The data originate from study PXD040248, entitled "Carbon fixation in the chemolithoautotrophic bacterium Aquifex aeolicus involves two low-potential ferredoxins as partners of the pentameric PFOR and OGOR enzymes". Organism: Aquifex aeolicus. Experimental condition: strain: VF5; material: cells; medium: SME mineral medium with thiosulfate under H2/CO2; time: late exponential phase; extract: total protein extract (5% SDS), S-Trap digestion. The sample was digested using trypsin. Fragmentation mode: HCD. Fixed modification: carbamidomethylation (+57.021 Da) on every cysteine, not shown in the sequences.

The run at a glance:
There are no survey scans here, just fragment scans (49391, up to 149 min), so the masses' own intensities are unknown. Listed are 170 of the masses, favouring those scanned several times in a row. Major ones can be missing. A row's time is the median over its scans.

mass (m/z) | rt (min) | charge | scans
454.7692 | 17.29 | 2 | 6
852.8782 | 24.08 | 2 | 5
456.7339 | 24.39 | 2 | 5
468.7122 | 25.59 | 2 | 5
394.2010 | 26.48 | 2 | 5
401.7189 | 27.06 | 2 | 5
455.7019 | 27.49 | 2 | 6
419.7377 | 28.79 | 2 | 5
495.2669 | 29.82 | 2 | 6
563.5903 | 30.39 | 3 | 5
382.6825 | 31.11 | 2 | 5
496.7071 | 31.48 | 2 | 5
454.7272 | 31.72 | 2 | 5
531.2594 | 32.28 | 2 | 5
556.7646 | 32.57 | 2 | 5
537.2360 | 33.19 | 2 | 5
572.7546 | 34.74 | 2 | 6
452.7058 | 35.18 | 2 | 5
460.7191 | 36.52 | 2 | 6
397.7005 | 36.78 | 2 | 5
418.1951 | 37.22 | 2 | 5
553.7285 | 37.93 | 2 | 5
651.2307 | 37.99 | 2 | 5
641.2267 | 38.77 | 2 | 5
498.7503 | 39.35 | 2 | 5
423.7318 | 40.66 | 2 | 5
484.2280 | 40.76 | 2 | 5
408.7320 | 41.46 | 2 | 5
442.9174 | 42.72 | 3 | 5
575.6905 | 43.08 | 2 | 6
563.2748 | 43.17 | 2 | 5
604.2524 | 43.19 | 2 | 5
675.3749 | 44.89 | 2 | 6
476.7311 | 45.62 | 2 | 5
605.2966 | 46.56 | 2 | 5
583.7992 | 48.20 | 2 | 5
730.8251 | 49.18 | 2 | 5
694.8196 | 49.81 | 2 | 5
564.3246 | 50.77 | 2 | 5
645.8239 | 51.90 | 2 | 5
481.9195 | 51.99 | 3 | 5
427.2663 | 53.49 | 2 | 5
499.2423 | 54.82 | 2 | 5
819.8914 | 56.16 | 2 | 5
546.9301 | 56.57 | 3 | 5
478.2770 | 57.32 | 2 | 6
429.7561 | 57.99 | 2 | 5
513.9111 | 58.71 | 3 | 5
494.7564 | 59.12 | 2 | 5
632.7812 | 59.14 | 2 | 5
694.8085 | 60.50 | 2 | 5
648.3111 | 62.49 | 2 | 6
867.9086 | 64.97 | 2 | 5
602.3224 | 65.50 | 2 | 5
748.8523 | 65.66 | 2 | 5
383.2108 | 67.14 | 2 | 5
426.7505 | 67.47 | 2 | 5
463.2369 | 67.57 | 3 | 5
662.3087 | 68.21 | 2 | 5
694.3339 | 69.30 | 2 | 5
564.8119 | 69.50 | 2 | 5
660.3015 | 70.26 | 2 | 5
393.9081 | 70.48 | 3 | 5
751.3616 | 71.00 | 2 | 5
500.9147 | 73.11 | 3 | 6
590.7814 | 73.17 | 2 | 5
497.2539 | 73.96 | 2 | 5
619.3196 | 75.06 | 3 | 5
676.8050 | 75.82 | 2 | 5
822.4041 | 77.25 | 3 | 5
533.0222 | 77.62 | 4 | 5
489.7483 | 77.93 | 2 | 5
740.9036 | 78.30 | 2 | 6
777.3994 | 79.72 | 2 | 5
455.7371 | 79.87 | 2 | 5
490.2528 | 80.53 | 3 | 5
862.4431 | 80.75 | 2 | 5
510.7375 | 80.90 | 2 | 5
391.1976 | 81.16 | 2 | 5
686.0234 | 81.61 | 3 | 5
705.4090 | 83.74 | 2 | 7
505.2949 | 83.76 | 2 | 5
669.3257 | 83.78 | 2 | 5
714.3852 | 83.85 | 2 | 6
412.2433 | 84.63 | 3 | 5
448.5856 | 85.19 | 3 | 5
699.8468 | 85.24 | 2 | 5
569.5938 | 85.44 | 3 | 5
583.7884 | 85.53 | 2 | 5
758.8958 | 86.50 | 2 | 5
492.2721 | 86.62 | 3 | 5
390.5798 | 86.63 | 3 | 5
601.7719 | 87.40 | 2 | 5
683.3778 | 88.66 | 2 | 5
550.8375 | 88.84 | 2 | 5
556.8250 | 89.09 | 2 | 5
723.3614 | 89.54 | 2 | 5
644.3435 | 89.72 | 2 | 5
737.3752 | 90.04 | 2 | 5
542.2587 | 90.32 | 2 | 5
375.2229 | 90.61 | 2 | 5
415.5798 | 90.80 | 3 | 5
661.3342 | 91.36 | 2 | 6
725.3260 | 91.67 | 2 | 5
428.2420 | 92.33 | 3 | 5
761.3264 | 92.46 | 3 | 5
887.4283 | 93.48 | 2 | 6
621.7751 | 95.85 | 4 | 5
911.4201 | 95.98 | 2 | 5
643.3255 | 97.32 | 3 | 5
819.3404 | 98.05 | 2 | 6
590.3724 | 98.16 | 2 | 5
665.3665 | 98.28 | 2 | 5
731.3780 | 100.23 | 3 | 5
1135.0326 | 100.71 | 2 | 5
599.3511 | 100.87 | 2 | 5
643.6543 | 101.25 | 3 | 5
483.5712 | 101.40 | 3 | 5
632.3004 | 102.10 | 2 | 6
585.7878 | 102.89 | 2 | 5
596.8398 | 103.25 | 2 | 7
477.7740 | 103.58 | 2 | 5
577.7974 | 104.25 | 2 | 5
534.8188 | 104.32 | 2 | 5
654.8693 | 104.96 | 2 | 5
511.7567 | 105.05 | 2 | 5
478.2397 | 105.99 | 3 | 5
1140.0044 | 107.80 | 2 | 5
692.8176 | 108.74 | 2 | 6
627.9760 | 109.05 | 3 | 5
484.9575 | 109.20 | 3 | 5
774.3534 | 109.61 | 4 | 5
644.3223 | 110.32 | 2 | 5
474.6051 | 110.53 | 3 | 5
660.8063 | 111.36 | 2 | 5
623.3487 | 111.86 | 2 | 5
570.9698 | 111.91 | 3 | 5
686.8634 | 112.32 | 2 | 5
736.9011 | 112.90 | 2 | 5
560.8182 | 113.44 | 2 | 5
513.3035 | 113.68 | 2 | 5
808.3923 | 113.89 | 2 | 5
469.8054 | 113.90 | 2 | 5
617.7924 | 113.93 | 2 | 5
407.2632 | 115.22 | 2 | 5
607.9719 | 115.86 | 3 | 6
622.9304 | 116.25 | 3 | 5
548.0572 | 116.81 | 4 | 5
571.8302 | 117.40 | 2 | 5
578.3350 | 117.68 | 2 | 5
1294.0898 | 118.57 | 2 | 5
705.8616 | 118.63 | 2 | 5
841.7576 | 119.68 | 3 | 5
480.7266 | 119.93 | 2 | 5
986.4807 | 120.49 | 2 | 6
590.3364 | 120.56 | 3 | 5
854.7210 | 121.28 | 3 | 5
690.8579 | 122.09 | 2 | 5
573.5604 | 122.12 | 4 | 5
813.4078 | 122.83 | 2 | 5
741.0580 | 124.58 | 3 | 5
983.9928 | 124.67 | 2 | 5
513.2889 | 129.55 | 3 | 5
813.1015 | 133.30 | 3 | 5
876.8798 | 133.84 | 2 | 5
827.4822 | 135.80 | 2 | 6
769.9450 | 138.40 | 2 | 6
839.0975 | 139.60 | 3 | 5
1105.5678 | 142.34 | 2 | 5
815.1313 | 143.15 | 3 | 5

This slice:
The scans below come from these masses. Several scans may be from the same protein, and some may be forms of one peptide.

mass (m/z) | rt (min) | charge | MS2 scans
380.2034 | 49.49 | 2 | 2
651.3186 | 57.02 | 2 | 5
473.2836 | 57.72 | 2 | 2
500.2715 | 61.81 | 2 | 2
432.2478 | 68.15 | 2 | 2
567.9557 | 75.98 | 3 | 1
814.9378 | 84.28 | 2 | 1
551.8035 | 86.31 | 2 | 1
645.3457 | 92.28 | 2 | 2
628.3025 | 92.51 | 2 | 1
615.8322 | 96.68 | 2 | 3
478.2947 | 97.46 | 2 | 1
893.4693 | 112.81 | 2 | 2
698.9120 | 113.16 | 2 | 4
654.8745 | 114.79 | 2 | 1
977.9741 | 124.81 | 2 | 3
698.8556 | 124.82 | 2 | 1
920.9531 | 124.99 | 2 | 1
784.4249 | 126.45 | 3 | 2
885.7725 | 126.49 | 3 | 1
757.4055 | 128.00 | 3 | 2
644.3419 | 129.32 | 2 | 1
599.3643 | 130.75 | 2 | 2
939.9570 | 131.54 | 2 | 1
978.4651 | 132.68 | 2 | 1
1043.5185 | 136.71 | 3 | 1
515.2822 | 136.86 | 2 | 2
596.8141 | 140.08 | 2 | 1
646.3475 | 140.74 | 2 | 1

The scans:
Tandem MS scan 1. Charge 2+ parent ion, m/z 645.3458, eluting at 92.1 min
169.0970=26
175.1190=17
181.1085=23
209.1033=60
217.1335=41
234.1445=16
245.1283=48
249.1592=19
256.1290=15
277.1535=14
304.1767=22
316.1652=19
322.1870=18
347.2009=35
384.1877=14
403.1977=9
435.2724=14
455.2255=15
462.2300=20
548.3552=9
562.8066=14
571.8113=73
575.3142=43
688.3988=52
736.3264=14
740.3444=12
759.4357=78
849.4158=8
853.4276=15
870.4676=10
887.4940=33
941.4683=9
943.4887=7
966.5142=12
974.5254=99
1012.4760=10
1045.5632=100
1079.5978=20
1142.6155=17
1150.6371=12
Peak identities: 169.0970 (int(PA)) | 175.1190 (y1) | 217.1335 (a2) | 245.1283 (b2) | 256.1290 (int(PAS)) | 316.1652 (b3) | 347.2009 (y3) | 384.1877 (int(PASQ)) | 403.1977 (b4) | 455.2255 (int(PASQA)) | 462.2300 (y4) | 562.8066 (y11-H2O(2+)) | 571.8113 (y11(2+)) | 575.3142 (y5) | 688.3988 (y6) | 759.4357 (y7) | 870.4676 (y8-NH3) | 887.4940 (y8) | 943.4887 (b9) | 974.5254 (y9) | 1045.5632 (y10) | 1142.6155 (y11)
Candidates:
1) FPASQAIIDTAR 99%
Source protein: Septum site-determining protein MinD (minD2, O67033)
Probably mixed in: HALIIYDDLSK (2+), giving 209.1033 (b2) | 234.1445 (y2) | 322.1870 (b3) | 435.2724 (b4) | 548.3552 (b5) | 740.3444 (y6) | 853.4276 (y7) | 941.4683 (b8) | 966.5142 (y8) | 1079.5978 (y9) | 1150.6371 (y10)

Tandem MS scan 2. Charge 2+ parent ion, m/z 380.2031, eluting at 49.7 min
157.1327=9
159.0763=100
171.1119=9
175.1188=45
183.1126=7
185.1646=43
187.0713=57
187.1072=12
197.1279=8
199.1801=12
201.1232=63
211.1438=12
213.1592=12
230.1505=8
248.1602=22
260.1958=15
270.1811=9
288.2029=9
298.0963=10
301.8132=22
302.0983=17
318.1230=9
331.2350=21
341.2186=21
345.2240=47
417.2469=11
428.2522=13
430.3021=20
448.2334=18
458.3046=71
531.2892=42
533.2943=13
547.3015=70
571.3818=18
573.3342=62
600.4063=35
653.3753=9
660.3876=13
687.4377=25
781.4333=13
Peak identities: 159.0763 (a2) | 175.1188 (y1) | 187.0713 (b2) | 288.2029 (y2) | 302.0983 (b3) | 345.2240 (y3) | 458.3046 (y4) | 573.3342 (y5)
Candidates:
1) DADIGLR 98%
Source protein: Septum site-determining protein MinD (minD2, O67033)

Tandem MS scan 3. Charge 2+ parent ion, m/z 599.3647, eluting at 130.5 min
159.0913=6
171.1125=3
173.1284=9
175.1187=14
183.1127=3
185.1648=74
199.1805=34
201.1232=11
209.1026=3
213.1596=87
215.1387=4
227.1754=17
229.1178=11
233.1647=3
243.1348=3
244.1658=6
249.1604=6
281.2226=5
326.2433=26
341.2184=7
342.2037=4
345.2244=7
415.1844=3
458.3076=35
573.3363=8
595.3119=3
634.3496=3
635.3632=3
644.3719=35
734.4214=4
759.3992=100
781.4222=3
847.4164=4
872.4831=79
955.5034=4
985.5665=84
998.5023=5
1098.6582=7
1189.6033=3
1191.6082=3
Against scan 2, this peptide measures about 438.32 Da heavier. The peaks in common include that scan's y1, y3, y4 and y5.
Peak identities: 171.1125 (int(IG)) | 175.1187 (y1) | 185.1648 (a2) | 199.1805 (int(LL-CO)) | 201.1232 (int(ID-CO)) | 213.1596 (b2) | 227.1754 (int(LL)) | 229.1178 (int(ID)) | 326.2433 (b3) | 342.2037 (int(LID)) | 345.2244 (y3) | 415.1844 (int(IDAD)) | 458.3076 (y4) | 573.3363 (y5) | 644.3719 (y6) | 759.3992 (y7) | 872.4831 (y8) | 985.5665 (y9) | 1098.6582 (y10)
Candidates:
1) VLLIDADIGLR 99%
Source protein: Septum site-determining protein MinD (minD2, O67033)

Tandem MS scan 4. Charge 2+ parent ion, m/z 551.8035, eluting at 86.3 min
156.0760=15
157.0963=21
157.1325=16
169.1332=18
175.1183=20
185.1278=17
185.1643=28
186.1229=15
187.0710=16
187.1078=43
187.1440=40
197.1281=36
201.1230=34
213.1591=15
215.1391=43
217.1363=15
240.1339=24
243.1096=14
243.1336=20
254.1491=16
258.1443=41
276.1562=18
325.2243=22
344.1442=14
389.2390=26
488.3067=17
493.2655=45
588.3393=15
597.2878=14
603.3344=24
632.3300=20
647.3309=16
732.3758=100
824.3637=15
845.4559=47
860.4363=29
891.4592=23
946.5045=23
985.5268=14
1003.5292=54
Peak identities: 157.0963 (b2) | 185.1643 (int(VI-CO)) | 187.1440 (int(TI-CO)) | 197.1281 (int(TI-H2O)) | 213.1591 (int(VI)) | 215.1391 (int(TI)) | 240.1339 (b3-H2O) | 243.1336 (int(IE)) | 258.1443 (b3) | 276.1562 (y2) | 344.1442 (int(EDV)) | 389.2390 (y3) | 488.3067 (y4) | 493.2655 (y9-H2O(2+)) | 597.2878 (b6-H2O) | 603.3344 (y5) | 732.3758 (y6) | 845.4559 (y7) | 946.5045 (y8) | 985.5268 (y9-H2O) | 1003.5292 (y9)
Candidates:
1) VGTIEDVIEK 99%
Source protein: ATP synthase subunit beta (atpD, O67828)

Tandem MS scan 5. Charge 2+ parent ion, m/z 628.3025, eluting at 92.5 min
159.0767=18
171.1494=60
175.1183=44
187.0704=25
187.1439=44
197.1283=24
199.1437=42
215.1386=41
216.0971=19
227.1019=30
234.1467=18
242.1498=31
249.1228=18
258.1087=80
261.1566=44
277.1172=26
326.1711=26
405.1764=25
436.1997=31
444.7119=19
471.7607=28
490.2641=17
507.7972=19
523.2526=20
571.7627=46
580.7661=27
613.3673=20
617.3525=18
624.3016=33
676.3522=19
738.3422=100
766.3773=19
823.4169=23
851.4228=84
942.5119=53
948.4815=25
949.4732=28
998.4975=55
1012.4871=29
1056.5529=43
Peak identities: 258.1087 (b3) | 261.1566 (y2) | 405.1764 (b4) | 523.2526 (y4) | 624.3016 (y5) | 738.3422 (y6) | 851.4228 (y7) | 998.4975 (y8)
Candidates:
1) AGEFLNTDFNK 99%
Source protein: Phosphate acyltransferase (plsX, O67186)

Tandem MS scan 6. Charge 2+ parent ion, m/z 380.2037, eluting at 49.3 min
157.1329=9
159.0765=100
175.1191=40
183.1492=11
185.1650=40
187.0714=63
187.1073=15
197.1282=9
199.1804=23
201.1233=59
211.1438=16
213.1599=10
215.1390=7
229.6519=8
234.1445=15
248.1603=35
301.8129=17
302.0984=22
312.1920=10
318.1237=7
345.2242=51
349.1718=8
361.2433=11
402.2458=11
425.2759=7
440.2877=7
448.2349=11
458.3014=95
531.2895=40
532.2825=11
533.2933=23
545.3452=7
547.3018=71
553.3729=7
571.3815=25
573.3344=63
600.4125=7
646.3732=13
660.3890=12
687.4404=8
Same precursor as scan 2 and at about the same time. The peaks in common include scan 2's b2, b3, y1, y3 and y5.
Peak identities: 159.0765 (a2) | 175.1191 (y1) | 187.0714 (b2) | 302.0984 (b3) | 345.2242 (y3) | 573.3344 (y5)
Candidates:
1) DADIGLR 85%
2) anything else 15%
Source protein: Septum site-determining protein MinD (minD2, O67033)

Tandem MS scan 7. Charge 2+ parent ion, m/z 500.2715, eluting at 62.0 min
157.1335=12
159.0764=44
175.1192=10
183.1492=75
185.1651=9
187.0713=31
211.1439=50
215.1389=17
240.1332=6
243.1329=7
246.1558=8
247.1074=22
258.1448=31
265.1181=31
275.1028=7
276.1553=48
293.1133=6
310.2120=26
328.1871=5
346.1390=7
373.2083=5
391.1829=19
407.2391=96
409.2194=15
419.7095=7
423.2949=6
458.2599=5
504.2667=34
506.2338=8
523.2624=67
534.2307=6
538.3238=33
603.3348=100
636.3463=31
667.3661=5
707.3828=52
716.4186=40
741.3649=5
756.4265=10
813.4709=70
Peak identities: 159.0764 (a2) | 183.1492 (int(PI-CO)) | 187.0713 (b2) | 211.1439 (int(PI)) | 258.1448 (y2-H2O) | 276.1553 (y2) | 310.2120 (int(PIV)) | 328.1871 (int(VLD)) | 391.1829 (y3) | 407.2391 (y7(2+)) | 423.2949 (int(PIVL)) | 504.2667 (y4) | 538.3238 (int(PIVLD)) | 603.3348 (y5) | 667.3661 (int(PIVLDE)) | 716.4186 (y6) | 813.4709 (y7)
Candidates:
1) GEPIVLDEK 99%
Source protein: Septum site-determining protein MinD (minD2, O67033)

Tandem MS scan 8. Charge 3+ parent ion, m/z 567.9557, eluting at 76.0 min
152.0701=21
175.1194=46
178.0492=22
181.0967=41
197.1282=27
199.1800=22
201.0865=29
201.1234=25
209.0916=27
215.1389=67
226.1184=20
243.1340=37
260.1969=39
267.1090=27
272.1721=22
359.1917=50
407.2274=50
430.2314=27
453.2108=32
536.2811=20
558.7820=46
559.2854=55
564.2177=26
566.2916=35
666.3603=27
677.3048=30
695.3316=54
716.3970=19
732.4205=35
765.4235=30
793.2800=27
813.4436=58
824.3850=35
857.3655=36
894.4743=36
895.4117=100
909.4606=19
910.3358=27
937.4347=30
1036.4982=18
Peak identities: 267.1090 (b2) | 359.1917 (y3) | 430.2314 (y4) | 559.2854 (b10-H2O(2+)) | 564.2177 (b5-H2O) | 666.3603 (y6) | 677.3048 (b6-H2O) | 765.4235 (y7) | 894.4743 (y8) | 937.4347 (b8) | 1036.4982 (b9)
Candidates:
1) EHNNSLLEVVHAPDK 90%
Source protein: Phosphate acyltransferase (plsX, O67186)

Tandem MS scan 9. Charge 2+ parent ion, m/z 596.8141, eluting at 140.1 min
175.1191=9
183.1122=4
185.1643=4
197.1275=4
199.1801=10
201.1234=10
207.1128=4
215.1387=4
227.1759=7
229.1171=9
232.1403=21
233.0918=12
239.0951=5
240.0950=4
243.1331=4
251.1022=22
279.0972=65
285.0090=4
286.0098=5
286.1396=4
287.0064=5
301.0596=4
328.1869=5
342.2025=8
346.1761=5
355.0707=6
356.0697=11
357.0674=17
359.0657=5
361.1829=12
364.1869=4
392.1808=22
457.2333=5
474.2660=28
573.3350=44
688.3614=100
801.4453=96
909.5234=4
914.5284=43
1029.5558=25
Peak identities: 175.1191 (y1) | 199.1801 (int(IL-CO)) | 201.1234 (int(DI-CO)) | 215.1387 (int(LE-CO)) | 227.1759 (int(IL)) | 229.1171 (int(DI)) | 232.1403 (y2) | 243.1331 (int(LE)) | 251.1022 (a2) | 279.0972 (b2) | 328.1869 (int(LDV)) | 342.2025 (int(DIL)) | 361.1829 (y3) | 364.1869 (a3) | 392.1808 (b3) | 474.2660 (y4) | 573.3350 (y5) | 688.3614 (y6) | 801.4453 (y7) | 914.5284 (y8) | 1029.5558 (y9)
Candidates:
1) YDILDVLEGR 99%
Source protein: Septum site-determining protein MinD (minD2, O67033)

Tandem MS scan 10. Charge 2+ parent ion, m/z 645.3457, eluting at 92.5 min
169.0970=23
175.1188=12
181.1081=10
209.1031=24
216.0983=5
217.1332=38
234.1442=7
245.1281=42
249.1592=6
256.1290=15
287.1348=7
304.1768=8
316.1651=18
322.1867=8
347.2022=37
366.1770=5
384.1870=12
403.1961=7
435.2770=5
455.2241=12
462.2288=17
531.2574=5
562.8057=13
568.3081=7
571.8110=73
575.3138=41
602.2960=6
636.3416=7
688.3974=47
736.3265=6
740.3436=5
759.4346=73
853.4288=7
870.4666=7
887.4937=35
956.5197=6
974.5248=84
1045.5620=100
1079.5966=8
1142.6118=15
Same precursor as scan 1 and at about the same time. Recurring here: scan 1's y5, y6, y7, y8, y9, y10, y11 and y11(2+).
Peak identities: 169.0970 (int(PA)) | 175.1188 (y1) | 216.0983 (int(SQ)) | 217.1332 (a2) | 245.1281 (b2) | 256.1290 (int(PAS)) | 287.1348 (int(ASQ)) | 316.1651 (b3) | 347.2022 (y3) | 384.1870 (int(PASQ)) | 403.1961 (b4) | 455.2241 (int(PASQA)) | 462.2288 (y4) | 531.2574 (b5) | 562.8057 (y11-H2O(2+)) | 568.3081 (int(PASQAI)) | 571.8110 (y11(2+)) | 575.3138 (y5) | 602.2960 (b6) | 636.3416 (precursor-H2O(2+)) | 688.3974 (y6) | 759.4346 (y7) | 870.4666 (y8-NH3) | 887.4937 (y8) | 956.5197 (y9-H2O) | 974.5248 (y9) | 1045.5620 (y10) | 1142.6118 (y11)
Candidates:
1) FPASQAIIDTAR 99%
Source protein: Septum site-determining protein MinD (minD2, O67033)

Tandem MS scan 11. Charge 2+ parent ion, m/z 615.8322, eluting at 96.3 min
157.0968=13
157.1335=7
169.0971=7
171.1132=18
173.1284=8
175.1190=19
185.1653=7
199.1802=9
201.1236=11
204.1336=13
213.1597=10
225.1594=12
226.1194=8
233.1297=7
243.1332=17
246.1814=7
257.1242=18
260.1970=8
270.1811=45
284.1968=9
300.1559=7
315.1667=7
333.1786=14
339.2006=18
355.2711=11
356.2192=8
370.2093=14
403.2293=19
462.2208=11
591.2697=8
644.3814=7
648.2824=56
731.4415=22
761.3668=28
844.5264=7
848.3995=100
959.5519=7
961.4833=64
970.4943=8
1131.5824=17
Peak identities: 157.0968 (b2) | 171.1132 (int(GI)) | 173.1284 (int(LS-CO)) | 201.1236 (int(LS)) | 204.1336 (y2) | 270.1811 (b3) | 284.1968 (int(GIL)) | 300.1559 (int(IGE)) | 315.1667 (y3-H2O) | 333.1786 (y3) | 462.2208 (y4) | 648.2824 (y6) | 761.3668 (y7) | 848.3995 (y8) | 961.4833 (y9) | 1131.5824 (y11)
Candidates:
1) VGILSIGEEEGK 99%
Source protein: Phosphate acyltransferase (plsX, O67186)

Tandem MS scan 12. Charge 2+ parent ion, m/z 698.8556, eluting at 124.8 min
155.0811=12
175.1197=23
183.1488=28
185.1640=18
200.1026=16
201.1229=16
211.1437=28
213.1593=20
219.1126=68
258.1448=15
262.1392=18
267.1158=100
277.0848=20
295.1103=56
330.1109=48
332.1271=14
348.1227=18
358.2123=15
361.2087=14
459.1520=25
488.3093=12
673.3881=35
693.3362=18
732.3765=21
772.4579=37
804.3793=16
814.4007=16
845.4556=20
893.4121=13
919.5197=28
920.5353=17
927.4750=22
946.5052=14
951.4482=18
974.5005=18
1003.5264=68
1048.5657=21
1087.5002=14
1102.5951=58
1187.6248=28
Against scan 4, the neutral mass is about 294.10 Da heavier. Shared peaks include scan 4's y4, y6, y7, y8 and y9.
Peak identities: 258.1448 (y2-H2O) | 267.1158 (a2) | 295.1103 (b2) | 488.3093 (y4) | 732.3765 (y6) | 845.4556 (y7) | 946.5052 (y8) | 1003.5264 (y9) | 1102.5951 (y10)
Candidates:
1) YMVGTIEDVIEK 99%
Source protein: ATP synthase subunit beta (atpD, O67828)

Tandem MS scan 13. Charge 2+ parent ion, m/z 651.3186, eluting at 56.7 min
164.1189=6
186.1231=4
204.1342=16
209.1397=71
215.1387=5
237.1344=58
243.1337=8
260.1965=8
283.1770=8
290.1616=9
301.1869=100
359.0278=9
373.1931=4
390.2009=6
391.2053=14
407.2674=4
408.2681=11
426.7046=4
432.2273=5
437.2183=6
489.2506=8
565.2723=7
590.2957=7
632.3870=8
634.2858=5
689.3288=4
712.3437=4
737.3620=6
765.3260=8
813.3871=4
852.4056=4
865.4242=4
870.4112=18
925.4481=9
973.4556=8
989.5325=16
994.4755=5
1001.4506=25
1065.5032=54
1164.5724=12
Peak identities: 186.1231 (y2-H2O) | 204.1342 (y2) | 209.1397 (a2) | 237.1344 (b2) | 283.1770 (y3-H2O) | 290.1616 (b3-H2O) | 301.1869 (y3) | 426.7046 (b8-H2O(2+)) | 432.2273 (y4) | 437.2183 (b4) | 489.2506 (y5) | 565.2723 (b5) | 590.2957 (y6) | 712.3437 (b6) | 737.3620 (y7) | 813.3871 (b7) | 852.4056 (b8-H2O) | 865.4242 (y8) | 870.4112 (b8) | 973.4556 (a9) | 994.4755 (y9) | 1001.4506 (b9) | 1065.5032 (y10) | 1164.5724 (y11)
Candidates:
1) HVAEQFTGMPGK 99%
Source protein: ATP synthase subunit beta (atpD, O67828)

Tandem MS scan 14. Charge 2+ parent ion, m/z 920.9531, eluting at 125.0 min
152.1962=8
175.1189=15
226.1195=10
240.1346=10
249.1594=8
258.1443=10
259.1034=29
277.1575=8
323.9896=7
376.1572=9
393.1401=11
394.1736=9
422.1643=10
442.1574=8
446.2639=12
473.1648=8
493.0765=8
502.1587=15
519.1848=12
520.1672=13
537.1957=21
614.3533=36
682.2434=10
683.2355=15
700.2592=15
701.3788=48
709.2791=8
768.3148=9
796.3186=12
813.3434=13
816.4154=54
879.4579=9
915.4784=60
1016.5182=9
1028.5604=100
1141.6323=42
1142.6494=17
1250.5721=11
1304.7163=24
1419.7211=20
Peak identities: 226.1195 (int(PAG)) | 249.1594 (int(YI-CO)) | 258.1443 (y2-H2O) | 259.1034 (b3) | 277.1575 (int(YI)) | 393.1401 (int(NYD)) | 394.1736 (a4) | 422.1643 (b4) | 446.2639 (y4) | 519.1848 (b5-H2O) | 520.1672 (b5-NH3) | 537.1957 (b5) | 614.3533 (y6) | 682.2434 (b6-H2O) | 683.2355 (b6-NH3) | 700.2592 (b6) | 701.3788 (y7) | 796.3186 (b7-NH3) | 813.3434 (b7) | 816.4154 (y8) | 915.4784 (y9) | 1028.5604 (y10) | 1141.6323 (y11) | 1304.7163 (y12) | 1419.7211 (y13)
Candidates:
1) SGNYDYILVDSPAGIEK 99%
Source protein: Septum site-determining protein MinD (minD2, O67033)

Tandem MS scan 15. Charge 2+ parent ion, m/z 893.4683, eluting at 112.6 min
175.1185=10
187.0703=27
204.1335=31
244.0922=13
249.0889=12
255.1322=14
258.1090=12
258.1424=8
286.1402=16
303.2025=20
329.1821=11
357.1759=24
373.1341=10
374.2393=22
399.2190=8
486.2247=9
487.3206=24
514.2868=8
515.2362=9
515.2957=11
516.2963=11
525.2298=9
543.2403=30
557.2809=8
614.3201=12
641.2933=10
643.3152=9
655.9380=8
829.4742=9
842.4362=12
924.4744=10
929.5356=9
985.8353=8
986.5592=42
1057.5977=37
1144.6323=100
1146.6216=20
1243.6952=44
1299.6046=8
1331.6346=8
Peak identities: 187.0703 (b2) | 204.1335 (y2) | 244.0922 (int(ADG)) | 258.1090 (b3) | 258.1424 (int(VSA)) | 286.1402 (int(DGL)) | 303.2025 (y3) | 329.1821 (int(TGAV)) | 357.1759 (int(ADGL)) | 373.1341 (b4) | 374.2393 (y4) | 487.3206 (y5) | 525.2298 (b6-H2O) | 543.2403 (b6) | 929.5356 (y10) | 986.5592 (y11) | 1057.5977 (y12) | 1144.6323 (y13) | 1243.6952 (y14) | 1299.6046 (b15)
Candidates:
1) GEADGLVSAGNTGAVLAVGK 99%
Source protein: Phosphate acyltransferase (plsX, O67186)

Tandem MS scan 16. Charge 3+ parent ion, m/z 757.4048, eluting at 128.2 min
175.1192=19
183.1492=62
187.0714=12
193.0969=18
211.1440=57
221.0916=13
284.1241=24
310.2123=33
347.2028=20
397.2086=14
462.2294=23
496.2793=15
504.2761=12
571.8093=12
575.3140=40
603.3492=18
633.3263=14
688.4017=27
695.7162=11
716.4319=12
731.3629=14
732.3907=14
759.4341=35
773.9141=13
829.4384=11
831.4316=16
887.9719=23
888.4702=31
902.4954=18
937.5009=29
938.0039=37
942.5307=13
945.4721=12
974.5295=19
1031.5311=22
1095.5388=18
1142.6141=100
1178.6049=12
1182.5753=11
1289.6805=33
Compared with scan 1, the neutral mass is about 980.52 Da heavier. Recurring here: that scan's y3, y4, y5, y6, y7, y9, y11 and y11(2+).
Peak identities: 175.1192 (y1) | 183.1492 (int(PI-CO)) | 187.0714 (b2) | 211.1440 (int(PI)) | 284.1241 (b3) | 310.2123 (int(PIV)) | 347.2028 (y3) | 397.2086 (b4) | 462.2294 (y4) | 496.2793 (b5) | 571.8093 (y11(2+)) | 575.3140 (y5) | 688.4017 (y6) | 759.4341 (y7) | 773.9141 (y14(2+)) | 831.4316 (y15(2+)) | 887.9719 (y16(2+)) | 888.4702 (y16(2+) M+1) | 937.5009 (y17(2+)) | 938.0039 (y17(2+) M+1) | 974.5295 (y9) | 1142.6141 (y11) | 1289.6805 (y12)
Candidates:
1) GEPIVLDEKFPASQAIIDTAR 99%
Source protein: Septum site-determining protein MinD (minD2, O67033)

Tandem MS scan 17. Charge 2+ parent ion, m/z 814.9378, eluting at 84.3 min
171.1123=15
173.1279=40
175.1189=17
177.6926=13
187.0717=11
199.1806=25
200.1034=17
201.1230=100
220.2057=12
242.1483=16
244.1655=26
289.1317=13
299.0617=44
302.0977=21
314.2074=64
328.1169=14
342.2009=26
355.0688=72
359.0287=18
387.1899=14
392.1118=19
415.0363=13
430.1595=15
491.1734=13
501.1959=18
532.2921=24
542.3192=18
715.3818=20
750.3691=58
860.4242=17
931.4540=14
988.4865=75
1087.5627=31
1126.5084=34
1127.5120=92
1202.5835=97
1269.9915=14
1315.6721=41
Peak identities: 173.1279 (a2) | 201.1230 (b2) | 244.1655 (y2) | 289.1317 (int(CK)) | 314.2074 (b3) | 342.2009 (int(LID)) | 532.2921 (y4) | 542.3192 (b5) | 860.4242 (y7) | 988.4865 (y9) | 1087.5627 (y10) | 1202.5835 (y11) | 1315.6721 (y12)
Candidates:
1) TVLIDVGANVDCKPK 99%
Source protein: Phosphate acyltransferase (plsX, O67186)
Probably mixed in: DGEQAPGFSMTTEEK (2+), giving 302.0977 (b3) | 430.1595 (b4) | 501.1959 (b5) | 1126.5084 (y10)

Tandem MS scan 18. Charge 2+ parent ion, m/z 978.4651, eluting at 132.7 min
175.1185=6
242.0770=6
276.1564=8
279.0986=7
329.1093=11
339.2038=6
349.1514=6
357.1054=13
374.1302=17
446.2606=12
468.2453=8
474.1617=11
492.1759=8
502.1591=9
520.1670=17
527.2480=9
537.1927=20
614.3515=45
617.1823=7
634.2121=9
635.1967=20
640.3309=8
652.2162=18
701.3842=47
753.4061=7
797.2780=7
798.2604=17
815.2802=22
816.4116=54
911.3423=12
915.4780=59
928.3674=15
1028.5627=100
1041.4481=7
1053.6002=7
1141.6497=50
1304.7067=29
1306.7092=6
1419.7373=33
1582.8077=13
Compared with scan 14, this peptide measures about 115.02 Da heavier. Shared peaks include scan 14's y6, y7, y8, y9, y10, y11, y12 and y13. Moved by the same mass: that scan's b3 to 374.1302 (b4 here), b4 to 537.1927 (b5 here), b5 to 652.2162 (b6 here), b6 to 815.2802 (b7 here), b7 to 928.3674 (b8 here).
Peak identities: 242.0770 (b3-H2O) | 276.1564 (y2) | 279.0986 (int(YD)) | 339.2038 (int(PAGI)) | 357.1054 (b4-NH3) | 374.1302 (b4) | 446.2606 (y4) | 468.2453 (int(PAGIE)) | 520.1670 (b5-NH3) | 537.1927 (b5) | 614.3515 (y6) | 634.2121 (b6-H2O) | 635.1967 (b6-NH3) | 652.2162 (b6) | 701.3842 (y7) | 797.2780 (b7-H2O) | 798.2604 (b7-NH3) | 815.2802 (b7) | 816.4116 (y8) | 911.3423 (b8-NH3) | 915.4780 (y9) | 928.3674 (b8) | 1028.5627 (y10) | 1041.4481 (b9) | 1141.6497 (y11) | 1304.7067 (y12) | 1419.7373 (y13) | 1582.8077 (y14)
Candidates:
1) N(deam)SGNYDYILVDSPAGIEK 85%
2) NSGN(deam)YDYILVDSPAGIEK 10%
The doubt is over which residue is modified.
Source protein: Septum site-determining protein MinD (minD2, O67033)

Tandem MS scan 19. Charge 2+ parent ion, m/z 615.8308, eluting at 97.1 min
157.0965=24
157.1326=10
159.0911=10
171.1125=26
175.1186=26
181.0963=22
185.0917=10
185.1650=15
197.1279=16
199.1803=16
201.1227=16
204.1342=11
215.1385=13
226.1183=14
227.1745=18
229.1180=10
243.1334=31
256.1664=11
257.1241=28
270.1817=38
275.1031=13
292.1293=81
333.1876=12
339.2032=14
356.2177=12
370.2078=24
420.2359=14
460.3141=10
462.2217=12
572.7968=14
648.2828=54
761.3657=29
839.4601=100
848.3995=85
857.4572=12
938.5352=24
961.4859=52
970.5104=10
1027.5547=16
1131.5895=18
The same precursor as scan 11. Recurring here: that scan's b3, y2, y4, y6, y7, y8, y9 and y11.
Peak identities: 157.0965 (b2) | 204.1342 (y2) | 270.1817 (b3) | 462.2217 (y4) | 648.2828 (y6) | 761.3657 (y7) | 848.3995 (y8) | 961.4859 (y9) | 1131.5895 (y11)
Candidates:
1) VGILSIGEEEGK 99%
Source protein: Phosphate acyltransferase (plsX, O67186)

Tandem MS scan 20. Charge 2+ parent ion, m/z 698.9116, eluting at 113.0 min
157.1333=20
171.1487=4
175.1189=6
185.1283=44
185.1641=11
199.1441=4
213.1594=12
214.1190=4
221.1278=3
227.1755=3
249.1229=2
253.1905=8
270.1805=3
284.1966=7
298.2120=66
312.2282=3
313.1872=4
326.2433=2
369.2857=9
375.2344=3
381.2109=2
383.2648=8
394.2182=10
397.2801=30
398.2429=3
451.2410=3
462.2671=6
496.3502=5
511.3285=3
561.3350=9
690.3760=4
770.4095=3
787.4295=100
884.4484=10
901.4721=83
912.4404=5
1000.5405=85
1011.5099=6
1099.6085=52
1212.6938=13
Peak identities: 157.1333 (a2) | 171.1487 (int(VV-CO)) | 175.1189 (y1) | 185.1283 (b2) | 185.1641 (int(IV-CO)) | 199.1441 (int(VV)) | 213.1594 (int(IV)) | 214.1190 (int(VN)) | 227.1755 (int(LI)) | 298.2120 (b3) | 312.2282 (int(IVV)) | 313.1872 (int(VVN)) | 326.2433 (int(LIV)) | 369.2857 (a4) | 375.2344 (y3) | 394.2182 (y7(2+)) | 397.2801 (b4) | 451.2410 (y8(2+)) | 462.2671 (y4) | 496.3502 (b5) | 561.3350 (y5) | 690.3760 (y6) | 770.4095 (y7-NH3) | 787.4295 (y7) | 884.4484 (y8-NH3) | 901.4721 (y8) | 1000.5405 (y9) | 1099.6085 (y10) | 1212.6938 (y11)
Candidates:
1) ALIVVNPEVSSIR 99%
Source protein: Septum site-determining protein MinD (minD2, O67033)

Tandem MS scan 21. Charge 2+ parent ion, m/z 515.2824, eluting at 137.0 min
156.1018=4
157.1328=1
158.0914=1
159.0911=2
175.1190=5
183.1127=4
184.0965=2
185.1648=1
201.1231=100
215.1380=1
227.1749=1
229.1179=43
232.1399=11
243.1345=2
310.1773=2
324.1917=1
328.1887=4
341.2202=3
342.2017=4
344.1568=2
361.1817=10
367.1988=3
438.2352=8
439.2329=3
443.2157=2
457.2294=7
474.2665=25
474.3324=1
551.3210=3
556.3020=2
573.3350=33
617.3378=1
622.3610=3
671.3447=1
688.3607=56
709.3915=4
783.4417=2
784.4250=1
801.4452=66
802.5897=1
Relative to scan 9, this peptide measures about 163.06 Da lighter. Shared peaks include scan 9's y1, y2, y3, y4, y5, y6 and y7. Shifted by that mass: that scan's b3 to 229.1179 (b2 here).
Peak identities: 158.0914 (y1-NH3) | 175.1190 (y1) | 201.1231 (a2) | 215.1380 (int(LE-CO)) | 227.1749 (int(IL)) | 229.1179 (b2) | 232.1399 (y2) | 243.1345 (int(LE)) | 324.1917 (b3-H2O) | 328.1887 (int(LDV)) | 342.2017 (b3) | 344.1568 (y3-NH3) | 361.1817 (y3) | 457.2294 (b4) | 474.2665 (y4) | 556.3020 (b5) | 573.3350 (y5) | 688.3607 (y6) | 783.4417 (y7-H2O) | 784.4250 (y7-NH3) | 801.4452 (y7)
Candidates:
1) DILDVLEGR 99%
Source protein: Septum site-determining protein MinD (minD2, O67033)

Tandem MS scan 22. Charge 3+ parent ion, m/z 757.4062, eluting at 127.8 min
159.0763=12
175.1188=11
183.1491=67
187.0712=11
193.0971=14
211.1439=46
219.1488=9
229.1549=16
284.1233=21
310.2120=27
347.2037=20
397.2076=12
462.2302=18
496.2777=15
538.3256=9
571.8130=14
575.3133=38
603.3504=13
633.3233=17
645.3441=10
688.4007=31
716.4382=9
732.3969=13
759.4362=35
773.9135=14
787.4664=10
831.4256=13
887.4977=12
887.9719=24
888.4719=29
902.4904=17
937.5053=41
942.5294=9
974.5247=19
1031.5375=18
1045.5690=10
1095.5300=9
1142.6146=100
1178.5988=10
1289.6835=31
The same precursor as scan 16 and at about the same time. Recurring here: scan 16's y9, y11, y11(2+), y12, y14(2+), y15(2+), y16(2+) and y17(2+).
Peak identities: 159.0763 (a2) | 175.1188 (y1) | 183.1491 (int(PI-CO)) | 187.0712 (b2) | 211.1439 (int(PI)) | 284.1233 (b3) | 310.2120 (int(PIV)) | 347.2037 (y3) | 397.2076 (b4) | 462.2302 (y4) | 496.2777 (b5) | 538.3256 (int(PIVLD)) | 571.8130 (y11(2+)) | 575.3133 (y5) | 645.3441 (y12(2+)) | 688.4007 (y6) | 759.4362 (y7) | 773.9135 (y14(2+)) | 831.4256 (y15(2+)) | 887.4977 (y8) | 887.9719 (y16(2+)) | 888.4719 (y16(2+) M+1) | 937.5053 (y17(2+)) | 974.5247 (y9) | 1045.5690 (y10) | 1142.6146 (y11) | 1289.6835 (y12)
Candidates:
1) GEPIVLDEKFPASQAIIDTAR 99%
Source protein: Septum site-determining protein MinD (minD2, O67033)
Probably mixed in: GYNFEDAIVISER (2+), giving 787.4664 (y7) | 902.4904 (y8) | 1031.5375 (y9) | 1178.5988 (y10)

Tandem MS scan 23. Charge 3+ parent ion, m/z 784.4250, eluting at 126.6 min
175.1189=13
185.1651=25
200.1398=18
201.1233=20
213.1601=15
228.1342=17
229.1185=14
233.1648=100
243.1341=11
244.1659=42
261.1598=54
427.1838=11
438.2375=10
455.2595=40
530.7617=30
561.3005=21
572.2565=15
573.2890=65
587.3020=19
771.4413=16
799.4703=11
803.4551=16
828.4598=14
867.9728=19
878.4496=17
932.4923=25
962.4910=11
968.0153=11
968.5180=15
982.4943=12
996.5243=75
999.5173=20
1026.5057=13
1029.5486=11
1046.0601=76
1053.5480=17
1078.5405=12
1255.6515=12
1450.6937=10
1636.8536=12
Peak identities: 185.1651 (int(IV-CO)) | 201.1233 (int(SI)) | 213.1601 (int(IV)) | 228.1342 (y4(2+)) | 229.1185 (int(EV)) | 233.1648 (a2) | 244.1659 (y2) | 261.1598 (b2) | 438.2375 (y4-NH3) | 455.2595 (y4) | 803.4551 (y15(2+)) | 867.9728 (y16(2+)) | 932.4923 (y17(2+)) | 968.0153 (y18(2+)) | 968.5180 (y18(2+) M+1) | 996.5243 (y19(2+)) | 1046.0601 (y20(2+))
Candidates:
1) FIVGAEEEVERPSIGVALPNPK 90%
Source protein: Phosphate acyltransferase (plsX, O67186)

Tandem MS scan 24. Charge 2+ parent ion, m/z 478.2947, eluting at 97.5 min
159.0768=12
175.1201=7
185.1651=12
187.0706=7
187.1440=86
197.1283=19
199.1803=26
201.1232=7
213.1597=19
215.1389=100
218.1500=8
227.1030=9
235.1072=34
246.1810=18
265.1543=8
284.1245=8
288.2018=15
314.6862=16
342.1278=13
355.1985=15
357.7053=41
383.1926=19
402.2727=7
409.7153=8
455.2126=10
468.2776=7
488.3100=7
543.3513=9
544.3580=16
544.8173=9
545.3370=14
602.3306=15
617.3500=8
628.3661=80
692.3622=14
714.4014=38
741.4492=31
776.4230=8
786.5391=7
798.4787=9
Peak identities: 159.0768 (int(EG-CO)) | 187.0706 (int(EG)) | 187.1440 (a2) | 197.1283 (b2-H2O) | 215.1389 (b2) | 227.1030 (int(PE)) | 246.1810 (y2) | 284.1245 (int(PEG)) | 314.6862 (y6(2+)) | 383.1926 (int(PEGV)) | 402.2727 (y4) | 628.3661 (y6) | 741.4492 (y7)
Candidates:
1) TLIPEGVKV 98%
Source protein: Phosphate acyltransferase (plsX, O67186)

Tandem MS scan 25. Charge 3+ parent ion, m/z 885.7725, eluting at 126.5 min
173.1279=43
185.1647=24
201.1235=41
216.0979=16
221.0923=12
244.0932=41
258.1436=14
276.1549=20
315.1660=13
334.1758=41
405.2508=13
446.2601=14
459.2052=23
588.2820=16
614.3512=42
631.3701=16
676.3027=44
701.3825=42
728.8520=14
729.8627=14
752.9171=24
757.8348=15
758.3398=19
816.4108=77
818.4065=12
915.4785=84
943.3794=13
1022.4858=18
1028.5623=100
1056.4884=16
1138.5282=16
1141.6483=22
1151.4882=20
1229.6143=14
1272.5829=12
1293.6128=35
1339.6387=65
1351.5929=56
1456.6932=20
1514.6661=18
Compared with scan 18, this peptide measures about 699.38 Da heavier. Shared peaks include that scan's y2, y4, y6, y7, y8, y9, y10 and y11. Shifted by that mass: that scan's b6 to 1351.5929 (b12 here), b7 to 1514.6661 (b13 here).
Peak identities: 173.1279 (a2) | 201.1235 (b2) | 258.1436 (y2-H2O) | 276.1549 (y2) | 446.2601 (y4) | 459.2052 (b4) | 614.3512 (y6) | 676.3027 (b12(2+)) | 701.3825 (y7) | 757.8348 (b13(2+)) | 758.3398 (b13(2+) M+1) | 816.4108 (y8) | 915.4785 (y9) | 1028.5623 (y10) | 1056.4884 (b10-NH3) | 1141.6483 (y11) | 1351.5929 (b12) | 1514.6661 (b13)
Candidates:
1) TVEEIKN(deam)SGNYDYILVDSPAGIEK 55%
2) TVEEIKNSGN(deam)YDYILVDSPAGIEK 30%
3) anything else 15%
The doubt is over which residue is modified.
Source protein: Septum site-determining protein MinD (minD2, O67033)

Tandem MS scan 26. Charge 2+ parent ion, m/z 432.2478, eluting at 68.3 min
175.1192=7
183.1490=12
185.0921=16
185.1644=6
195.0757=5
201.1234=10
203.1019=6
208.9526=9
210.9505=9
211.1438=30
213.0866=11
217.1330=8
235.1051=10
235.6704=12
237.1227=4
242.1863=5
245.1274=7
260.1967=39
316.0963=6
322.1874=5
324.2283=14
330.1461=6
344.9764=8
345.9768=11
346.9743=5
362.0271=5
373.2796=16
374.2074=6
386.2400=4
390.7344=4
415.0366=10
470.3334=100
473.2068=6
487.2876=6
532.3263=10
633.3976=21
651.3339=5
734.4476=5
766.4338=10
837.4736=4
Peak identities: 183.1490 (int(PL-CO)) | 203.1019 (a2) | 211.1438 (int(PL)) | 213.0866 (b2-H2O) | 235.6704 (y4(2+)) | 242.1863 (y2-H2O) | 260.1967 (y2) | 324.2283 (int(PLL)) | 373.2796 (y3) | 374.2074 (int(YPL)) | 470.3334 (y4) | 473.2068 (b4-H2O) | 487.2876 (int(YPLL)) | 633.3976 (y5) | 734.4476 (y6)
Candidates:
1) ETYPLLK 99%
Source protein: Phosphate acyltransferase (plsX, O67186)

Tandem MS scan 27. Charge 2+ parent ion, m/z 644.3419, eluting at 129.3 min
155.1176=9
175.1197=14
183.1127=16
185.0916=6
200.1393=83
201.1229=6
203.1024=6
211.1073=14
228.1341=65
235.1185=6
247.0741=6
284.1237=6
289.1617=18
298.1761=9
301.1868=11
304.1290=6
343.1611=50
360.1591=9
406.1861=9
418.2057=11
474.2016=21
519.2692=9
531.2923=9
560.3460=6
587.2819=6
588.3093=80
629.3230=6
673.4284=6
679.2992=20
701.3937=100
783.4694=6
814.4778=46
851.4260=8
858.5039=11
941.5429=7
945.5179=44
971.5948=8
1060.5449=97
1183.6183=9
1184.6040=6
Peak identities: 175.1197 (y1) | 200.1393 (a2) | 211.1073 (b2-NH3) | 228.1341 (b2) | 247.0741 (int(DM)) | 289.1617 (y2) | 343.1611 (b3) | 360.1591 (int(LDM)) | 418.2057 (y3) | 474.2016 (b4) | 531.2923 (y4) | 587.2819 (b5) | 588.3093 (y5) | 701.3937 (y6) | 814.4778 (y7) | 945.5179 (y8) | 1060.5449 (y9)
Candidates:
1) NLDMILGLENR 99%
Source protein: Septum site-determining protein MinD (minD2, O67033)

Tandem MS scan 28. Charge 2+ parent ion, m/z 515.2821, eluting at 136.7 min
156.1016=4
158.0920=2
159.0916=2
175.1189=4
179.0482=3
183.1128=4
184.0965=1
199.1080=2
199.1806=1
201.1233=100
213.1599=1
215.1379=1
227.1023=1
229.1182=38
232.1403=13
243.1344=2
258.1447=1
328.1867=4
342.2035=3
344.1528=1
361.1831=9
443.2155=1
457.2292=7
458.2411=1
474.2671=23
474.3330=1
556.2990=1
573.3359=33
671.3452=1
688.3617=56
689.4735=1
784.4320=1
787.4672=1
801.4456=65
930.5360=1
The same precursor as scan 21 and at about the same time. Shared peaks include that scan's b5, y1, y2, y3, y4, y5, y6 and y7.
Peak identities: 158.0920 (y1-NH3) | 175.1189 (y1) | 201.1233 (a2) | 213.1599 (int(VL)) | 215.1379 (int(LE-CO)) | 229.1182 (b2) | 232.1403 (y2) | 243.1344 (int(LE)) | 328.1867 (int(LDV)) | 342.2035 (b3) | 344.1528 (y3-NH3) | 361.1831 (y3) | 457.2292 (b4) | 474.2671 (y4) | 556.2990 (b5) | 573.3359 (y5) | 688.3617 (y6) | 801.4456 (y7)
Candidates:
1) DILDVLEGR 99%
Source protein: Septum site-determining protein MinD (minD2, O67033)

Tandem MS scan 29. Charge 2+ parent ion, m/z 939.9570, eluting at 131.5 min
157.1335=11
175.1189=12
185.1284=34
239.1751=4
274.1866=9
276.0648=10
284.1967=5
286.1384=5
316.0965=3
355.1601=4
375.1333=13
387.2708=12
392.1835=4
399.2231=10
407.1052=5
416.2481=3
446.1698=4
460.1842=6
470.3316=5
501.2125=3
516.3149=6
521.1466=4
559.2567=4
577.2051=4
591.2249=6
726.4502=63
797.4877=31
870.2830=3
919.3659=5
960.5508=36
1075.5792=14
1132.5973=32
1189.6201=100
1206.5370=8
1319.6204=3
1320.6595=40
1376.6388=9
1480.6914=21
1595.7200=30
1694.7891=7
Peak identities: 157.1335 (a2) | 175.1189 (y1) | 185.1284 (b2) | 274.1866 (y2) | 276.0648 (int(DC)) | 284.1967 (b3) | 286.1384 (int(AVD)) | 375.1333 (int(VDC)) | 387.2708 (y3) | 399.2231 (b4) | 407.1052 (int(DCM)) | 446.1698 (int(AVDC)) | 516.3149 (y4) | 559.2567 (b5) | 726.4502 (y6) | 797.4877 (y7) | 919.3659 (b9) | 960.5508 (y8) | 1075.5792 (y9) | 1132.5973 (y10) | 1189.6201 (y11) | 1320.6595 (y12) | 1480.6914 (y13) | 1595.7200 (y14) | 1694.7891 (y15)
Candidates:
1) IAVDCMGGDYAPLEIVR 99%
Source protein: Phosphate acyltransferase (plsX, O67186)

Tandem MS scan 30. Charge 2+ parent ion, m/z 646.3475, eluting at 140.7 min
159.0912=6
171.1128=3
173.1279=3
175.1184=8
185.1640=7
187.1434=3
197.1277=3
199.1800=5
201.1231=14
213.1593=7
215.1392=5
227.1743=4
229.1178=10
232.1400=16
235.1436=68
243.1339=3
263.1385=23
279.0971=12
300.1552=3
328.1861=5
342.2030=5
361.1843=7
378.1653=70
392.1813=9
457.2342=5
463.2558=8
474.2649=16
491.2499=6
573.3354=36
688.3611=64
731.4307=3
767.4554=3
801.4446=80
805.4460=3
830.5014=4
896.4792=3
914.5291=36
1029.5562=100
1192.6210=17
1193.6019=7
Relative to scan 9, this peptide measures about 99.07 Da heavier. Recurring here: that scan's y2, y3, y4, y5, y6, y7, y8 and y9. Shifted by that mass: that scan's b2 to 378.1653 (b3 here), b3 to 491.2499 (b4 here).
Peak identities: 175.1184 (y1) | 185.1640 (int(VL-CO)) | 199.1800 (int(IL-CO)) | 201.1231 (int(DI-CO)) | 213.1593 (int(VL)) | 215.1392 (int(LE-CO)) | 227.1743 (int(IL)) | 229.1178 (int(DI)) | 232.1400 (y2) | 235.1436 (a2) | 243.1339 (int(LE)) | 263.1385 (b2) | 279.0971 (int(YD)) | 300.1552 (int(LEG)) | 328.1861 (int(LDV)) | 342.2030 (int(DIL)) | 361.1843 (y3) | 378.1653 (b3) | 392.1813 (int(YDI)) | 463.2558 (a4) | 474.2649 (y4) | 491.2499 (b4) | 573.3354 (y5) | 688.3611 (y6) | 801.4446 (y7) | 914.5291 (y8) | 1029.5562 (y9) | 1192.6210 (y10)
Candidates:
1) VYDILDVLEGR 99%
Source protein: Septum site-determining protein MinD (minD2, O67033)

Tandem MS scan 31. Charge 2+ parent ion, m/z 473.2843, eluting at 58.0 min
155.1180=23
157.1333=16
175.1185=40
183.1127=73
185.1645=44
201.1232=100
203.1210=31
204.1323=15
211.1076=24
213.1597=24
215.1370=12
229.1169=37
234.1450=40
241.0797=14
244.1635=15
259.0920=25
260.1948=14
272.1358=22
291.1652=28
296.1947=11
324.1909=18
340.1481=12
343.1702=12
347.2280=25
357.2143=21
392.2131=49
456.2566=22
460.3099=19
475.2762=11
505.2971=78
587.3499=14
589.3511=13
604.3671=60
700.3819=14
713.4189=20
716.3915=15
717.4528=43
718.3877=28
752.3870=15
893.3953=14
Peak identities: 185.1645 (int(VI-CO)) | 201.1232 (a2) | 204.1323 (y2) | 211.1076 (b2-H2O) | 213.1597 (int(VI)) | 215.1370 (int(IT)) | 229.1169 (b2) | 291.1652 (y3) | 324.1909 (b3-H2O) | 392.2131 (y4) | 505.2971 (y5) | 587.3499 (y6-NH3) | 604.3671 (y6) | 717.4528 (y7)
Candidates:
1) EVIVITSGK 99%
Source protein: Septum site-determining protein MinD (minD2, O67033)

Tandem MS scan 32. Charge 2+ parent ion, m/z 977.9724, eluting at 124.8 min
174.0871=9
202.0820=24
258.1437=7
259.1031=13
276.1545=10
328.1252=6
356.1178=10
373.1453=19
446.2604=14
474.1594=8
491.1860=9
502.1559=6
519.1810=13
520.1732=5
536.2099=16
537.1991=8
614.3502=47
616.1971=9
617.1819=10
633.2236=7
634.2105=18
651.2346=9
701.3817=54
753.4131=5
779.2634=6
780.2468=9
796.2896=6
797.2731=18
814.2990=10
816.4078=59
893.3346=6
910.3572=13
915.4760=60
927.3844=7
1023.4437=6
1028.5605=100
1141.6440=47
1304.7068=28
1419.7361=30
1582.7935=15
Against scan 18, the neutral mass is about 0.99 Da lighter. Shared peaks include scan 18's y7, y8, y9, y10, y11, y12, y13 and y14. Shifted by that mass: that scan's b4 to 373.1453, b5 to 536.2099, b6 to 651.2346, b7 to 814.2990, b8 to 927.3844.
Peak identities: 174.0871 (a2) | 202.0820 (b2) | 258.1437 (y2-H2O) | 259.1031 (b3) | 276.1545 (y2) | 356.1178 (b4-NH3) | 373.1453 (b4) | 446.2604 (y4) | 519.1810 (b5-NH3) | 536.2099 (b5) | 614.3502 (y6) | 633.2236 (b6-H2O) | 634.2105 (b6-NH3) | 651.2346 (b6) | 701.3817 (y7) | 796.2896 (b7-H2O) | 797.2731 (b7-NH3) | 814.2990 (b7) | 816.4078 (y8) | 910.3572 (b8-NH3) | 915.4760 (y9) | 927.3844 (b8) | 1023.4437 (b9-NH3) | 1028.5605 (y10) | 1141.6440 (y11) | 1304.7068 (y12) | 1419.7361 (y13) | 1582.7935 (y14)
Candidates:
1) NSGNYDYILVDSPAGIEK 99%
Source protein: Septum site-determining protein MinD (minD2, O67033)

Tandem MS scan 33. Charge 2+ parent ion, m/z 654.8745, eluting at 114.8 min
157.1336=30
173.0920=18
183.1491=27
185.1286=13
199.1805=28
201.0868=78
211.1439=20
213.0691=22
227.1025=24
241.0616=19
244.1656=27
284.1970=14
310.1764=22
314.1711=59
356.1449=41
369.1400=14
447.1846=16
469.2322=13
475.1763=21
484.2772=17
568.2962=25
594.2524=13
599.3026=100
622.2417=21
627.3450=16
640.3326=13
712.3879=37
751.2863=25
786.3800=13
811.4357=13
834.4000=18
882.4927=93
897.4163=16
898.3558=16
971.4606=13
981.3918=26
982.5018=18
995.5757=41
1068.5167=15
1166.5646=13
Peak identities: 173.0920 (a2) | 183.1491 (int(IP-CO)) | 201.0868 (b2) | 211.1439 (int(IP)) | 227.1025 (int(PE)) | 244.1656 (y2) | 284.1970 (int(IIG)) | 314.1711 (b3) | 356.1449 (int(PEE)) | 469.2322 (int(IPEE)) | 484.2772 (b5) | 599.3026 (y5) | 712.3879 (y6) | 882.4927 (y8) | 995.5757 (y9)
Candidates:
1) AEIIGIIPEEPK 99%
Source protein: Septum site-determining protein MinD (minD2, O67033)

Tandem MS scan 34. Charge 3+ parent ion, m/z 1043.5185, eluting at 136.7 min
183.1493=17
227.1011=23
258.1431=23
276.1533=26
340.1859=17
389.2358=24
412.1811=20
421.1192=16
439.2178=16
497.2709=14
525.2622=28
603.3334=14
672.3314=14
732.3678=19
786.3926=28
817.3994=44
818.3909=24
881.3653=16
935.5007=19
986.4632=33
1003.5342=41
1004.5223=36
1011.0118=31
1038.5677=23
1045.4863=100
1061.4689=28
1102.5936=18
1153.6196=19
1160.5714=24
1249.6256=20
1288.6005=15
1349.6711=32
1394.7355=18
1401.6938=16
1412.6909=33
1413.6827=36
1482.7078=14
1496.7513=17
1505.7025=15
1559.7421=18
Peak identities: 258.1431 (y2-H2O) | 276.1533 (y2) | 340.1859 (int(LPE)) | 389.2358 (y3) | 412.1811 (int(PENA)) | 603.3334 (y5) | 732.3678 (y6) | 1003.5342 (y9) | 1102.5936 (y10) | 1249.6256 (y11) | 1412.6909 (y12) | 1413.6827 (y12 M+1) | 1496.7513 (b13) | 1559.7421 (y13)
Candidates:
1) EVLTGKYDHLPENAFYM(ox)VGTIEDVIEK via the M+2 peak 90%
Source protein: ATP synthase subunit beta (atpD, O67828)

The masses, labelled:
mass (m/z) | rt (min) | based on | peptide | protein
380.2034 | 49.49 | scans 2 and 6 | DADIGLR | minD2
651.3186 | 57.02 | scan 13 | HVAEQFTGMPGK | atpD
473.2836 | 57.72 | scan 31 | EVIVITSGK | minD2
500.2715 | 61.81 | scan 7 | GEPIVLDEK | minD2
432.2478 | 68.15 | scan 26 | ETYPLLK | plsX
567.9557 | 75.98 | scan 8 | EHNNSLLEVVHAPDK | plsX
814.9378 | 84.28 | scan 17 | TVLIDVGANVDCKPK | plsX
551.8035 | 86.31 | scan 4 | VGTIEDVIEK | atpD
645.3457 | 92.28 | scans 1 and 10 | FPASQAIIDTAR | minD2
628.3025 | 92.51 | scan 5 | AGEFLNTDFNK | plsX
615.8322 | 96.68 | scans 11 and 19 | VGILSIGEEEGK | plsX
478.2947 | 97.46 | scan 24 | TLIPEGVKV | plsX
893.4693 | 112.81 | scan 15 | GEADGLVSAGNTGAVLAVGK | plsX
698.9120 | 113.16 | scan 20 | ALIVVNPEVSSIR | minD2
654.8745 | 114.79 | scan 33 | AEIIGIIPEEPK | minD2
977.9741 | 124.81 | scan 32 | NSGNYDYILVDSPAGIEK | minD2
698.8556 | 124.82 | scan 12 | YMVGTIEDVIEK | atpD
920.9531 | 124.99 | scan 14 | SGNYDYILVDSPAGIEK | minD2
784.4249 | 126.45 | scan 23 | FIVGAEEEVERPSIGVALPNPK | plsX
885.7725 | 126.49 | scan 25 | TVEEIKN(deam)SGNYDYILVDSPAGIEK (site uncertain) | minD2
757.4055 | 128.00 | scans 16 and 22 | GEPIVLDEKFPASQAIIDTAR | minD2
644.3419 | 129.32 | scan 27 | NLDMILGLENR | minD2
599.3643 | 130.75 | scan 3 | VLLIDADIGLR | minD2
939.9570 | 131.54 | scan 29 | IAVDCMGGDYAPLEIVR | plsX
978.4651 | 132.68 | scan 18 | N(deam)SGNYDYILVDSPAGIEK (site uncertain) | minD2
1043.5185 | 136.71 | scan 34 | EVLTGKYDHLPENAFYM(ox)VGTIEDVIEK via the M+2 peak | atpD
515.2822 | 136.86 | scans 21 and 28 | DILDVLEGR | minD2
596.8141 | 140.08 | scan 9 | YDILDVLEGR | minD2
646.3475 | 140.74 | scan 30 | VYDILDVLEGR | minD2

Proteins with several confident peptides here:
- Scans 1, 2, 3, 6, 7, 9, 10, 14, 16, 18, 20, 21, 22, 25, 27, 28, 30, 31, 32 and 33: 15 peptides of Septum site-determining protein MinD (minD2, O67033). These scans cover residues 3-11, 34-55, 57-67, 105-128, 140-152, 198-209 and 217-237 of its 262 residues.
- Scans 4, 12, 13 and 34: 4 peptides of ATP synthase subunit beta (atpD, O67828). These scans cover residues 420-431 and 444-470 of its 478 residues.
- Scans 5, 8, 11, 15, 17, 19, 23, 24, 26 and 29: 9 peptides of Phosphate acyltransferase (plsX, O67186). These scans cover residues 4-20, 51-65, 93-134, 137-151, 175-186, 193-199, 311-321 and 329-337 of its 337 residues.